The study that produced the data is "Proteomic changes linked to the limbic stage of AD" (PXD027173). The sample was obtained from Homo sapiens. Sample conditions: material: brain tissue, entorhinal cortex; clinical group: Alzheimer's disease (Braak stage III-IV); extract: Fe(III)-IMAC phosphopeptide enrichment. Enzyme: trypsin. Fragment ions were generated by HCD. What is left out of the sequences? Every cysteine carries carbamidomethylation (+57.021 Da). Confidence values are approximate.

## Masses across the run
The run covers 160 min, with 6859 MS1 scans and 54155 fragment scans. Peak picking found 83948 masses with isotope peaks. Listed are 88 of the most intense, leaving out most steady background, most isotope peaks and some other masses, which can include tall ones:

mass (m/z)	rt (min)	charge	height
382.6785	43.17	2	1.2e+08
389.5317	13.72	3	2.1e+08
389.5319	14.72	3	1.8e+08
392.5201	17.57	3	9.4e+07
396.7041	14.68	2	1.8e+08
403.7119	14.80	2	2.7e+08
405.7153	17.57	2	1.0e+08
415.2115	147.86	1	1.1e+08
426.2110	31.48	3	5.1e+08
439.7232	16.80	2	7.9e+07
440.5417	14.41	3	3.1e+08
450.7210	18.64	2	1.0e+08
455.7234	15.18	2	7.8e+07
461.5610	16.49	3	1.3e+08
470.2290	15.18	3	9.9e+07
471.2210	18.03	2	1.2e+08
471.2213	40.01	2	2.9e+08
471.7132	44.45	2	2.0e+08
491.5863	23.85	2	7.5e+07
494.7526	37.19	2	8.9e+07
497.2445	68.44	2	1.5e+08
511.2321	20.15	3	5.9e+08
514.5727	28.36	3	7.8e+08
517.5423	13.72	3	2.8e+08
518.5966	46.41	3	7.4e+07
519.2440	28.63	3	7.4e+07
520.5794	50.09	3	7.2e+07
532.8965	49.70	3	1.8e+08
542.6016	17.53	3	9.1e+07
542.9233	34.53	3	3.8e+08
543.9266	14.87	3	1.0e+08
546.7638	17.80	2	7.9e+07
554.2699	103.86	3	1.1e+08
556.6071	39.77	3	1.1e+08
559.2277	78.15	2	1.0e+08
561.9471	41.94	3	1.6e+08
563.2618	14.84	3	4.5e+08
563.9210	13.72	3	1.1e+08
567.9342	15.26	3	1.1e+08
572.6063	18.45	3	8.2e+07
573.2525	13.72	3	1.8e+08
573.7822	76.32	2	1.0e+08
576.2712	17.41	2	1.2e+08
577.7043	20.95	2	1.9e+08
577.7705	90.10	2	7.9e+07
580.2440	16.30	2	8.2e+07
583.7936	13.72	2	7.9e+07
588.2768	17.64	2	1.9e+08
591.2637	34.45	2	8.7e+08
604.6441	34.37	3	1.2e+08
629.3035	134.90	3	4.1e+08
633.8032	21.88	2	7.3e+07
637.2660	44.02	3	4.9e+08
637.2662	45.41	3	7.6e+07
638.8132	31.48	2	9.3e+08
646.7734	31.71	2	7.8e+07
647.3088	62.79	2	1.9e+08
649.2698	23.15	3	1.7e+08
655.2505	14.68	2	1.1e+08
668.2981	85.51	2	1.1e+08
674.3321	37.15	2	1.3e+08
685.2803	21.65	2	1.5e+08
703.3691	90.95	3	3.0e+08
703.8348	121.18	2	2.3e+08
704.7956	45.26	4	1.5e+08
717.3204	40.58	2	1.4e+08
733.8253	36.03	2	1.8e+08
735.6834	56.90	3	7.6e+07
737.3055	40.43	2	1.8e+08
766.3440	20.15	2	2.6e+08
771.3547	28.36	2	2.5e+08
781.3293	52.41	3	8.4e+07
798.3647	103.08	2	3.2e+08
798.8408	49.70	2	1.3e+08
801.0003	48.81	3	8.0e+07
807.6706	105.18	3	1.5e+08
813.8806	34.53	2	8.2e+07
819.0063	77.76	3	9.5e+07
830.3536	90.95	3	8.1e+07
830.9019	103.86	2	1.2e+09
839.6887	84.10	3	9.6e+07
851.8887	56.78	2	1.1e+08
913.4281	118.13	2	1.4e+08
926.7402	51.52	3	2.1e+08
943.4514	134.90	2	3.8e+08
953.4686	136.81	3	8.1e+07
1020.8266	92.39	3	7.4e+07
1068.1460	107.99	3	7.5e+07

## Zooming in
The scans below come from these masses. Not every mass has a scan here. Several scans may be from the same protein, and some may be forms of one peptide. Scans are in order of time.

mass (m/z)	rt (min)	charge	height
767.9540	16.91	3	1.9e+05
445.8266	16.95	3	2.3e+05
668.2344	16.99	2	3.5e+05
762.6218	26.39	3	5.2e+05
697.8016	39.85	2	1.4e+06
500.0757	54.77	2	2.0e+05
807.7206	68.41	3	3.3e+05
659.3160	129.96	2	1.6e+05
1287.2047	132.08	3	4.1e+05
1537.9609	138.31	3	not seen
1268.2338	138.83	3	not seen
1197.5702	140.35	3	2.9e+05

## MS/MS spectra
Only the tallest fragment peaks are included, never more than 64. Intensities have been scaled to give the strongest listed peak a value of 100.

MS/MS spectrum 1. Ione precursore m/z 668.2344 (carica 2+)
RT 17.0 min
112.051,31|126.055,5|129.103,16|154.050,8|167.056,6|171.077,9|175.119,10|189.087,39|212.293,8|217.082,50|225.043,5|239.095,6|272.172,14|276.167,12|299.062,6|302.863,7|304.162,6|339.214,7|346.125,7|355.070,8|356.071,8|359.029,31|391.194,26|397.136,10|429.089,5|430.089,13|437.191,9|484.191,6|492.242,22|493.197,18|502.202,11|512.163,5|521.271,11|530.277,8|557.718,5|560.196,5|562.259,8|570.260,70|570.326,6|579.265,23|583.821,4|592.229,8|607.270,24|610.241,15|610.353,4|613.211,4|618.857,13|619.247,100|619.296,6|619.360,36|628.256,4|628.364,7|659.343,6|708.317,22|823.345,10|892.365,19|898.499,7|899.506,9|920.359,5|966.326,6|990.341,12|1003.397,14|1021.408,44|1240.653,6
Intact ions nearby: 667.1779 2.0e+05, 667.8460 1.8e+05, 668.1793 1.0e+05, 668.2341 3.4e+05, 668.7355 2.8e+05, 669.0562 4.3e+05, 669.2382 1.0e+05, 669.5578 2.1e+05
Ranked matches:
#1 SEES[+79.9663]DTDTSER [confident, 99%]
Source protein: Oxysterol-binding protein-related protein 8 (OSBPL8, Q9BZF1)
Peak identities:
m/z 175.119: y1 +R
m/z 304.162: y2 +E
m/z 391.194: y3 +S
m/z 492.242: y4 +T
m/z 607.270: y5 +D
m/z 708.317: y6 +T
m/z 823.345: y7 +D
m/z 990.341: y8 +S[+79.9663]
m/z 560.196: y9(2+) +E
m/z 217.082: b2 +SE
m/z 346.125: b3 +E
m/z 892.365: y8-H3PO4
m/z 1021.408: y9-H3PO4
m/z 189.087: a2
m/z 619.247: precursor-H3PO4(2+)

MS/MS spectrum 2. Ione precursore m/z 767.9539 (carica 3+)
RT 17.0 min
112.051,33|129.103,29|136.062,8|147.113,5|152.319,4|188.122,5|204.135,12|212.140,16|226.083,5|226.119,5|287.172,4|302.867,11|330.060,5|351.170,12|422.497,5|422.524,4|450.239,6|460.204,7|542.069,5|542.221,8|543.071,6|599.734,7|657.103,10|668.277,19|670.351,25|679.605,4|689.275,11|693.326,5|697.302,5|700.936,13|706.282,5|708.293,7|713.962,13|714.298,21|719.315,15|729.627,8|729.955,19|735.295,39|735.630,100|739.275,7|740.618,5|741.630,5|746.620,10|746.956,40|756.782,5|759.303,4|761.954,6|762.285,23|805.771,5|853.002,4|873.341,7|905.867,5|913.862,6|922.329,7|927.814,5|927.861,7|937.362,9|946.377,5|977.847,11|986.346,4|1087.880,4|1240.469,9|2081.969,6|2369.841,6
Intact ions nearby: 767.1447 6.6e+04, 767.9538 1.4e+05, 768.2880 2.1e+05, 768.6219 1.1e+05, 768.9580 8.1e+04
Ranked matches:
#1 SDKENDQEHDES[+79.9663]DNEVM[+15.9949]GK [confident, 99%]
Source protein: Oxysterol-binding protein-related protein 8 (OSBPL8, Q9BZF1)
Peak identities:
m/z 147.113: y1 +K
m/z 204.135: y2 +G
m/z 351.170: y3 +M[+15.9949]
m/z 450.239: y4 +V
m/z 693.326: y6 +NE
m/z 986.346: y16(2+)
m/z 460.204: b4
m/z 689.275: b6 +ND
m/z 946.377: b8 +QE
m/z 542.221: b9(2+) +H
m/z 599.734: b10(2+) +D
m/z 129.103: y1-H2O
m/z 287.172: y3-CH4SO
m/z 937.362: y16-H3PO4(2+)
m/z 977.847: y16-NH3(2+)
m/z 735.295: precursor-H3PO4(3+)
m/z 746.620: precursor-CH4SO(3+)
m/z 761.954: precursor-H2O(3+)
m/z 762.285: precursor-NH3(3+)
m/z 735.630: precursor-H3PO4(3+)+i

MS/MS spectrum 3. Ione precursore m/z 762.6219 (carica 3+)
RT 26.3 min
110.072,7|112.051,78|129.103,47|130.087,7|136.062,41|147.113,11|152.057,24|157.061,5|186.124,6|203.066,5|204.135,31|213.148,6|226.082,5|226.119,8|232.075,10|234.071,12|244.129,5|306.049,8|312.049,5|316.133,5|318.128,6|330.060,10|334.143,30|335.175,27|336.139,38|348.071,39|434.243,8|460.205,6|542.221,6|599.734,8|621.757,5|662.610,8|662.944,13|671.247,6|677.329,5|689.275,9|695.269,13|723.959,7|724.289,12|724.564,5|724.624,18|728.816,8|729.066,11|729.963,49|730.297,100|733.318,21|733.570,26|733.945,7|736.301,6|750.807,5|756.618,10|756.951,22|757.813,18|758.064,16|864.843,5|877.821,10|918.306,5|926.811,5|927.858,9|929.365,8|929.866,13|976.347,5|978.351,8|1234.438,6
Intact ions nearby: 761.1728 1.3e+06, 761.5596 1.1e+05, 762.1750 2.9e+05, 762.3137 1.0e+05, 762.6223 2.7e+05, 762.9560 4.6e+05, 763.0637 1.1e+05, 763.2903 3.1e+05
Relative to scan 2, the neutral mass is about 16.00 Da lighter. The peaks in common include that scan's b4, b6, b9(2+), b10(2+), y1 and y2. Moved by the same mass, divided by the ion's charge: that scan's y3 to 335.175, y4 to 434.243, y6 to 677.329, y16(2+) to 978.351.
Ranked matches:
#1 SDKENDQEHDES[+79.9663]DNEVMGK [confident, 99%]
Source protein: Oxysterol-binding protein-related protein 8 (OSBPL8, Q9BZF1)
Peak identities:
m/z 147.113: y1 +K
m/z 204.135: y2 +G
m/z 335.175: y3 +M
m/z 434.243: y4 +V
m/z 677.329: y6 +NE
m/z 978.351: y16(2+)
m/z 695.269: y17(3+) +K
m/z 203.066: b2 +SD
m/z 460.205: b4 +KE
m/z 689.275: b6 +ND
m/z 542.221: b9(2+) +QEH
m/z 599.734: b10(2+) +D
m/z 926.811: b15(2+)
m/z 976.347: b16(2+) +V
m/z 129.103: y1-H2O
m/z 130.087: y1-NH3
m/z 186.124: y2-H2O
m/z 621.757: y11-H3PO4(2+)
m/z 864.843: y15-H3PO4(2+)
m/z 336.139: b6-H2O(2+)
m/z 877.821: b15-H3PO4(2+)
m/z 918.306: b15-NH3(2+)
m/z 729.963: precursor-H3PO4(3+)
m/z 756.618: precursor-H2O(3+)
m/z 756.951: precursor-NH3(3+)
m/z 110.072: immonium H
m/z 730.297: precursor-H3PO4(3+)+i

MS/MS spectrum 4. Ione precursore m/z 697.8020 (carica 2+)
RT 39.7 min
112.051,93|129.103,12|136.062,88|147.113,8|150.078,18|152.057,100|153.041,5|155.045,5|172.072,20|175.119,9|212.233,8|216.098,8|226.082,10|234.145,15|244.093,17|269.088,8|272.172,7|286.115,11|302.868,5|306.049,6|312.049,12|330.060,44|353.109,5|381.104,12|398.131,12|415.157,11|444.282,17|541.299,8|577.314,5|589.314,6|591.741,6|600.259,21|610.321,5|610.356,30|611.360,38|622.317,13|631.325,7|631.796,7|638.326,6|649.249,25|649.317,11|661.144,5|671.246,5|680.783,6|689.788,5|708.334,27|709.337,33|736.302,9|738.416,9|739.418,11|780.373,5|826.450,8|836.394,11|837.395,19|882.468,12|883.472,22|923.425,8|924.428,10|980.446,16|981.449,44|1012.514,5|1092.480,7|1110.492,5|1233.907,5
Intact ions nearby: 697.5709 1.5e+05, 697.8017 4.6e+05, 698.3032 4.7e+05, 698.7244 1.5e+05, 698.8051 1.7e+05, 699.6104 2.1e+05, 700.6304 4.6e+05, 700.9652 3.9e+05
Ranked matches:
#1 GNNEGSGAPS[+79.9663]PLSK [confident, 99%]
Source protein: Clathrin coat assembly protein AP180 (SNAP91, O60641)
Peak identities:
m/z 147.113: y1 +K
m/z 234.145: y2 +S
m/z 444.282: y4 +PL
m/z 708.334: y6 +PS[+79.9663]
m/z 836.394: y8 +GA
m/z 923.425: y9 +S
m/z 980.446: y10 +G
m/z 172.072: b2 +GN
m/z 286.115: b3 +N
m/z 415.157: b4 +E
m/z 129.103: y1-H2O
m/z 610.356: y6-H3PO4
m/z 738.416: y8-H3PO4
m/z 882.468: y10-H3PO4
m/z 155.045: b2-NH3
m/z 269.088: b3-NH3
m/z 398.131: b4-NH3
m/z 216.098: internal-SGA

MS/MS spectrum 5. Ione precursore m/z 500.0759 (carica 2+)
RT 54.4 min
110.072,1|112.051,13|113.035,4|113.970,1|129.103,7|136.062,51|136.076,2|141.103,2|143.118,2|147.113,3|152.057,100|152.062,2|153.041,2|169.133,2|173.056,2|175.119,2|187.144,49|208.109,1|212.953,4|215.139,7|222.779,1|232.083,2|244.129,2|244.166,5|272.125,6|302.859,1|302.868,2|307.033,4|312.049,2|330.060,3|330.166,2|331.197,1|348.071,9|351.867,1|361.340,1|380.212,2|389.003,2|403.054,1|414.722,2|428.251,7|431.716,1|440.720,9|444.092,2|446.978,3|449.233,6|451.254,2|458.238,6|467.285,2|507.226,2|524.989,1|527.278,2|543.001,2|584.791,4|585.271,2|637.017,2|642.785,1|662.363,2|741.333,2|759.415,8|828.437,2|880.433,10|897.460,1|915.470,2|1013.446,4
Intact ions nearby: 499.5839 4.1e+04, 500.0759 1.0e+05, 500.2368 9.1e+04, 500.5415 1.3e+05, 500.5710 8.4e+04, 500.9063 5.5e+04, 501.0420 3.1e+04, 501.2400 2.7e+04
Ranked matches: no reliable match

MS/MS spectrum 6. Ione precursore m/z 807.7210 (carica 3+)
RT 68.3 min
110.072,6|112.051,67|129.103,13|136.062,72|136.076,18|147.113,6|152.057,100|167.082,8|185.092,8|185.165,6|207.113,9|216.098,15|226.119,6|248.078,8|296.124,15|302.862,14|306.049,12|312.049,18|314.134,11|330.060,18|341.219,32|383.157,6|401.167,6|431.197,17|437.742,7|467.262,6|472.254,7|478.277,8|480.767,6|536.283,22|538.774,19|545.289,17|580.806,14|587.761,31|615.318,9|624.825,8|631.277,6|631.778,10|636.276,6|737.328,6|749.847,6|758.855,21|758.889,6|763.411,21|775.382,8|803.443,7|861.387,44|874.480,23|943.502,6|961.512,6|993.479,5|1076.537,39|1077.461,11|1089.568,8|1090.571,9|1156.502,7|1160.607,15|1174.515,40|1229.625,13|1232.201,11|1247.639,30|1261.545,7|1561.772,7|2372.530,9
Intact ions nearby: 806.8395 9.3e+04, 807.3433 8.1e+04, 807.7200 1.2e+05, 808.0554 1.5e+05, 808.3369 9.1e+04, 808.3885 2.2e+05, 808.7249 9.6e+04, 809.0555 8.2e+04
Ranked matches:
#1 LVQHPDLASQASPSEPQAGS[+79.9663]PPK [confident, 99%]
Source protein: Ankyrin repeat domain-containing protein 35 (ANKRD35, Q8N283)
Peak identities:
m/z 147.113: y1 +K
m/z 636.276: y6
m/z 861.387: y8 +PQ
m/z 431.197: y8(2+)
m/z 1077.461: y10 +SE
m/z 1174.515: y11 +P
m/z 587.761: y11(2+)
m/z 1261.545: y12 +S
m/z 631.277: y12(2+)
m/z 341.219: b3 +LVQ
m/z 478.277: b4 +H
m/z 803.443: b7 +PDL
m/z 874.480: b8 +A
m/z 437.742: b8(2+)
m/z 961.512: b9 +S
m/z 1089.568: b10 +Q
m/z 545.289: b10(2+)
m/z 1160.607: b11 +A
m/z 580.806: b11(2+)
m/z 1247.639: b12 +S
m/z 129.103: y1-H2O
m/z 467.262: y5-H3PO4
m/z 763.411: y8-H3PO4
m/z 1076.537: y11-H3PO4
m/z 1156.502: y11-H2O
m/z 538.774: y11-H3PO4(2+)
m/z 943.502: b9-H2O
m/z 472.254: b9-H2O(2+)
m/z 536.283: b10-H2O(2+)
m/z 1229.625: b12-H2O
m/z 615.318: b12-H2O(2+)
m/z 185.165: a2
m/z 167.082: internal-SP-H2O
m/z 185.092: internal-SP
m/z 216.098: internal-SQ
m/z 226.119: internal-PQ
m/z 296.124: internal-PSE-H2O
m/z 314.134: internal-PSE
m/z 401.167: internal-SPSE
m/z 110.072: immonium H
m/z 1090.571: b10+i

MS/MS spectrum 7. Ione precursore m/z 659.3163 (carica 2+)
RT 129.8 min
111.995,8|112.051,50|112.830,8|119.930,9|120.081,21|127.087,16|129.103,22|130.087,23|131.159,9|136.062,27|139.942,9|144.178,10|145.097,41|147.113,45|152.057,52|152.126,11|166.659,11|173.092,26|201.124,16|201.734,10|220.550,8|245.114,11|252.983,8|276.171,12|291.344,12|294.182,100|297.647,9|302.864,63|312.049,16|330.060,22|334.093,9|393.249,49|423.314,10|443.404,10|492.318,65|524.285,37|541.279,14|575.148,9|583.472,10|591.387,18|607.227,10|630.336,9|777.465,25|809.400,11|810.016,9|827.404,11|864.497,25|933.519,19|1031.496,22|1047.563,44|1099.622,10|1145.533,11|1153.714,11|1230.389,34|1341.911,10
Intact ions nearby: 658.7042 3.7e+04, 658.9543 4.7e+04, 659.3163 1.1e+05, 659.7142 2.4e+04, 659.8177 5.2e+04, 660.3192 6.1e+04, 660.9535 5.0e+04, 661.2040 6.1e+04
Ranked matches:
#1 ATNS[+79.9663]SWVVVFK [confident, 98%]
Source protein: Clathrin coat assembly protein AP180 (SNAP91, O60641)
Peak identities:
m/z 147.113: y1 +K
m/z 294.182: y2 +F
m/z 393.249: y3 +V
m/z 492.318: y4 +V
m/z 591.387: y5 +V
m/z 777.465: y6 +W
m/z 864.497: y7 +S
m/z 1031.496: y8 +S[+79.9663]
m/z 1145.533: y9 +N
m/z 173.092: b2 +AT
m/z 129.103: y1-H2O
m/z 130.087: y1-NH3
m/z 276.171: y2-H2O
m/z 933.519: y8-H3PO4
m/z 1047.563: y9-H3PO4
m/z 524.285: y9-H3PO4(2+)
m/z 827.404: b8-H3PO4
m/z 145.097: a2
m/z 120.081: immonium F

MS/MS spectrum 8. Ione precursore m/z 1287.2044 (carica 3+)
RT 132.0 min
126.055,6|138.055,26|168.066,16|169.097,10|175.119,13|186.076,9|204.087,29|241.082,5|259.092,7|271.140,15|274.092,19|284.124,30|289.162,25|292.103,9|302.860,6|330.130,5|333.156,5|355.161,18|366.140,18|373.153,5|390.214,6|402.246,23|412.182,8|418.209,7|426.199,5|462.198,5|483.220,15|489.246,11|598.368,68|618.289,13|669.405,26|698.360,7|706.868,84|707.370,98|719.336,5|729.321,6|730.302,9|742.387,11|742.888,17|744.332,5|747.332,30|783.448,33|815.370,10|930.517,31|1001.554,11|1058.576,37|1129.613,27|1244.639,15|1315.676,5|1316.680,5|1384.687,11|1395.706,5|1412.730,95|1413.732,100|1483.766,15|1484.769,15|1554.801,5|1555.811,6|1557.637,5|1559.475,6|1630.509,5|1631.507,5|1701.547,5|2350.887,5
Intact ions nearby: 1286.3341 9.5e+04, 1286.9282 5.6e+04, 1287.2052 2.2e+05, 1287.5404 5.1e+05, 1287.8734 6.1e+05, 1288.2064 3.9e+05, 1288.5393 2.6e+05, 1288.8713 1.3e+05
Ranked matches:
#1 GVNFAEEPM[+15.9949]QS[+79.9663]DSEDGEEEEAAPADAGAFNAPVINR [possible, 60%]
#2 GVNFAEEPM[+15.9949]QSDS[+79.9663]EDGEEEEAAPADAGAFNAPVINR [possible, 40%]
The site of the modification is ambiguous.
Source protein: cAMP-dependent protein kinase type II-beta regulatory subunit (PRKAR2B, P31323)
Peak identities for the first candidate:
m/z 175.119: y1 +R
m/z 289.162: y2 +N
m/z 402.246: y3 +I
m/z 598.368: y5 +PV
m/z 669.405: y6 +A
m/z 783.448: y7 +N
m/z 930.517: y8 +F
m/z 1001.554: y9 +A
m/z 1058.576: y10 +G
m/z 1129.613: y11 +A
m/z 1244.639: y12 +D
m/z 1315.676: y13 +A
m/z 1412.730: y14 +P
m/z 706.868: y14(2+)
m/z 1483.766: y15 +A
m/z 742.387: y15(2+)
m/z 1554.801: y16 +A
m/z 271.140: b3 +GVN
m/z 418.209: b4 +F
m/z 489.246: b5 +A
m/z 618.289: b6 +E
m/z 747.332: b7 +E
m/z 1395.706: y14-NH3
m/z 698.360: y14-NH3(2+)
m/z 729.321: b7-H2O
m/z 730.302: b7-NH3
m/z 390.214: a4
m/z 719.336: a7
m/z 169.097: internal-AP
m/z 241.082: internal-EE-H2O
m/z 259.092: internal-EE
m/z 284.124: internal-PAD
m/z 330.130: internal-AEE
m/z 333.156: internal-NFA
m/z 355.161: internal-APAD
m/z 373.153: internal-PM[+15.9949]Q
m/z 412.182: internal-PADAG
m/z 462.198: internal-NFAE
m/z 483.220: internal-PADAGA
m/z 707.370: y14(2+)+i
m/z 742.888: y15(2+)+i
m/z 1316.680: y13+i
m/z 1413.732: y14+i
m/z 1484.769: y15+i
m/z 1555.811: y16+i

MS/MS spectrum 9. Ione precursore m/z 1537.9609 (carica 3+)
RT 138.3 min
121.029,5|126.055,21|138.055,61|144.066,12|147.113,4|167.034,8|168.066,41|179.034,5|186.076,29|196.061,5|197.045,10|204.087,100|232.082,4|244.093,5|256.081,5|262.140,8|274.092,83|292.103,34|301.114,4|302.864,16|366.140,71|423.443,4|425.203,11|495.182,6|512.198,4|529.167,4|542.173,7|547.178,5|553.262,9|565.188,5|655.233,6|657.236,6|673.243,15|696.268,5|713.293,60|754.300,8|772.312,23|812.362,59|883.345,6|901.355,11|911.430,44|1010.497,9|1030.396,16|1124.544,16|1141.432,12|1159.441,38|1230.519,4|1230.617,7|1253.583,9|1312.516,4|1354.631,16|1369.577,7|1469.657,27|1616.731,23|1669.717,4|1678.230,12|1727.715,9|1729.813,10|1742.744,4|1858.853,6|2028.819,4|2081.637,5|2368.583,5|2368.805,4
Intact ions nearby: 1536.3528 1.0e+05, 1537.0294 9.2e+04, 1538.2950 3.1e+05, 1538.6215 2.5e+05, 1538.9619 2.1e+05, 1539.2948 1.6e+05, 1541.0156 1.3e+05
Ranked matches:
#1 DGAEDGQVEEEPLNSEDDVS[+79.9663]DEEGQELFDTENVVVCQYDK [probable, 85%]
#2 DGAEDGQVEEEPLNS[+79.9663]EDDVSDEEGQELFDTENVVVCQYDK [unlikely, 15%]
The site of the modification is ambiguous.
Source protein: Transcription initiation factor IIA subunit 1 (GTF2A1, P52655)
Peak identities for the first candidate:
m/z 147.113: y1 +K
m/z 262.140: y2 +D
m/z 425.203: y3 +Y
m/z 553.262: y4 +Q
m/z 713.293: y5 +C
m/z 812.362: y6 +V
m/z 911.430: y7 +V
m/z 1010.497: y8 +V
m/z 1124.544: y9 +N
m/z 1253.583: y10 +E
m/z 1354.631: y11 +T
m/z 1469.657: y12 +D
m/z 1616.731: y13 +F
m/z 1729.813: y14 +L
m/z 1858.853: y15 +E
m/z 244.093: b3 +DGA
m/z 673.243: b7
m/z 772.312: b8 +V
m/z 901.355: b9 +E
m/z 1030.396: b10 +E
m/z 1159.441: b11 +E
m/z 1369.577: b13 +PL
m/z 2028.819: b19
m/z 696.268: y5-NH3
m/z 1678.230: y29-H3PO4(2+)
m/z 1742.744: y30-H3PO4(2+)
m/z 655.233: b7-H2O
m/z 754.300: b8-H2O
m/z 883.345: b9-H2O
m/z 1141.432: b11-H2O
m/z 301.114: internal-DGQ

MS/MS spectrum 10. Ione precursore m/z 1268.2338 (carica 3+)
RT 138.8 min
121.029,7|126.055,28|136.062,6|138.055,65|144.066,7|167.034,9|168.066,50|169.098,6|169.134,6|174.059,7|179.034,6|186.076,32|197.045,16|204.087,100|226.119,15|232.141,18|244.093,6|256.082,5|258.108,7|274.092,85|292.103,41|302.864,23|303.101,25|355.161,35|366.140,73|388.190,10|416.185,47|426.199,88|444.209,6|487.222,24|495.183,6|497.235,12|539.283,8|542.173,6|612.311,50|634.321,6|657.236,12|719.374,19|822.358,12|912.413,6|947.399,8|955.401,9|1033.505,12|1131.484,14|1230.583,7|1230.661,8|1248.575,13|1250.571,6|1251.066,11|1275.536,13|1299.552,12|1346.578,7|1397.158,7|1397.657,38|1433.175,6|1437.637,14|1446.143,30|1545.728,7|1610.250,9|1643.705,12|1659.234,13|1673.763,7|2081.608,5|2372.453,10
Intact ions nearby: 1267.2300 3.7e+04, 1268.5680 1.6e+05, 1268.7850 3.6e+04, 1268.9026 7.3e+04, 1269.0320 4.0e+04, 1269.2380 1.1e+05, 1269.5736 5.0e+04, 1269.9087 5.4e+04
Ranked matches:
#1 [+42.0106]-MEIAPQEAPPVPGADGDIEEAPAEAGSPSPAS[+79.9663]PPADGR [probable, 85%]
Source protein: Protein phosphatase 1 regulatory subunit 37 (PPP1R37, O75864)
Peak identities:
m/z 232.141: y2 +GR
m/z 612.311: y6
m/z 947.399: y9 +PAS[+79.9663]
m/z 1131.484: y11 +PS
m/z 1275.536: y13 +GS
m/z 1346.578: y14 +A
m/z 1643.705: y17 +PAE
m/z 822.358: y17(2+)
m/z 1299.552: y27(2+)
m/z 1446.143: y30(2+) +PPV
m/z 174.059: b1 +[+42.0106]-M
m/z 303.101: b2 +E
m/z 416.185: b3 +I
m/z 487.222: b4 +A
m/z 912.413: b8
m/z 1545.728: b15
m/z 1033.505: y11-H3PO4
m/z 1250.571: y27-H3PO4(2+)
m/z 1397.158: y30-H3PO4(2+)
m/z 1437.637: y30-NH3(2+)
m/z 388.190: a3
m/z 226.119: internal-PGA
m/z 244.093: internal-GAD
m/z 258.108: internal-EAG
m/z 355.161: internal-PQE
m/z 426.199: internal-APQE
m/z 1251.066: y27-H3PO4(2+)+i

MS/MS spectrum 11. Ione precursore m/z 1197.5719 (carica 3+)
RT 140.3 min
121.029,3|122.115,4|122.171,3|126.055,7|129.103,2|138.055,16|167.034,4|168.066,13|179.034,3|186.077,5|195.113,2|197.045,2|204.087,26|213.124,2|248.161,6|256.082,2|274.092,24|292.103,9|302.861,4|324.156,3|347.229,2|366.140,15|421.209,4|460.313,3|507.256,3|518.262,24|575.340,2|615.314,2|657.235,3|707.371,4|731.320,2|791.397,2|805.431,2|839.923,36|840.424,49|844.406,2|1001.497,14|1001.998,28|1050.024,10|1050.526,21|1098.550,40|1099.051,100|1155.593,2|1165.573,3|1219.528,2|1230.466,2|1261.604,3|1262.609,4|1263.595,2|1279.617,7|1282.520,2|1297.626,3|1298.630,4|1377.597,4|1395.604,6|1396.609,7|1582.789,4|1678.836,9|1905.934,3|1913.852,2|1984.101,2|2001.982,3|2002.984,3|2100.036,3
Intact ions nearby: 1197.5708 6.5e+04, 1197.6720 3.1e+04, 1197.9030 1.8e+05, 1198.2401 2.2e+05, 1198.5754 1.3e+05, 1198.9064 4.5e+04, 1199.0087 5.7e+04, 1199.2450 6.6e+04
Ranked matches:
#1 TS[+79.9663]PSVASLSENELPPPPEPPGYVCSLTEDLVTK [possible, 40%]
#2 TSPS[+79.9663]VASLSENELPPPPEPPGYVCSLTEDLVTK [unlikely, 20%]
#3 TSPSVAS[+79.9663]LSENELPPPPEPPGYVCSLTEDLVTK [unlikely, 15%]
#4 TSPSVASLS[+79.9663]ENELPPPPEPPGYVCSLTEDLVTK [unlikely, 5%]
The site of the modification is ambiguous.
Source protein: Alpha-tocopherol transfer protein-like (TTPAL, Q9BTX7), if the peptide is right
Peak identities for the first candidate:
m/z 248.161: y2 +TK
m/z 347.229: y3 +V
m/z 460.313: y4 +L
m/z 575.340: y5 +D
m/z 805.431: y7 +TE
m/z 1165.573: y10 +CSL
m/z 791.397: y14(2+)
m/z 1678.836: y15 +P
m/z 839.923: y15(2+)
m/z 2001.982: y18 +PPE
m/z 1001.497: y18(2+)
m/z 1050.024: y19(2+) +P
m/z 1098.550: y20(2+) +P
m/z 1282.520: b12
m/z 1395.604: b13 +L
m/z 129.103: y1-H2O
m/z 1297.626: b13-H3PO4
m/z 1377.597: b13-H2O
m/z 324.156: internal-PPE
m/z 421.209: internal-PPPE
m/z 518.262: internal-PPPPE
m/z 615.314: internal-PPPPEP
m/z 840.424: y15(2+)+i
m/z 1001.998: y18(2+)+i
m/z 1050.526: y19(2+)+i
m/z 1099.051: y20(2+)+i
m/z 1298.630: b13-H3PO4+i
m/z 1396.609: b13+i
m/z 2002.984: y18+i

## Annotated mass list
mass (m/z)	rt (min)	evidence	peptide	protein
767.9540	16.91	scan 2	SDKENDQEHDES[+79.9663]DNEVM[+15.9949]GK	OSBPL8
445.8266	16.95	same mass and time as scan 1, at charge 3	SEES[+79.9663]DTDTSER	OSBPL8
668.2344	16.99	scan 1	SEES[+79.9663]DTDTSER	OSBPL8
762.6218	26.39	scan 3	SDKENDQEHDES[+79.9663]DNEVMGK	OSBPL8
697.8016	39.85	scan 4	GNNEGSGAPS[+79.9663]PLSK	SNAP91
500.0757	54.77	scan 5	unlabelled	-
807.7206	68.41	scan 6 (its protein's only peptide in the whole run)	LVQHPDLASQASPSEPQAGS[+79.9663]PPK	ANKRD35 (rests on one peptide)
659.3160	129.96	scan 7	ATNS[+79.9663]SWVVVFK	SNAP91
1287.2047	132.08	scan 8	GVNFAEEPM[+15.9949]QS[+79.9663]DSEDGEEEEAAPADAGAFNAPVINR (site uncertain)	PRKAR2B
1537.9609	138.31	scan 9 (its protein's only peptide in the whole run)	DGAEDGQVEEEPLNSEDDVS[+79.9663]DEEGQELFDTENVVVCQYDK (site uncertain)	GTF2A1 (rests on one peptide)
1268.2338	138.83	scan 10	[+42.0106]-MEIAPQEAPPVPGADGDIEEAPAEAGSPSPAS[+79.9663]PPADGR	PPP1R37
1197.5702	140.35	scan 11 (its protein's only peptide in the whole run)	TS[+79.9663]PSVASLSENELPPPPEPPGYVCSLTEDLVTK (only a guess)	TTPAL, if the peptide is right (rests on one peptide)

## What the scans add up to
- Scans 1, 2 and 3: 2 peptides of Oxysterol-binding protein-related protein 8 (OSBPL8, Q9BZF1). These scans cover residues 331-360 of its 889 residues.
- Scans 4 and 7: 2 peptides of Clathrin coat assembly protein AP180 (SNAP91, O60641). These scans cover residues 67-77 and 291-304 of its 907 residues.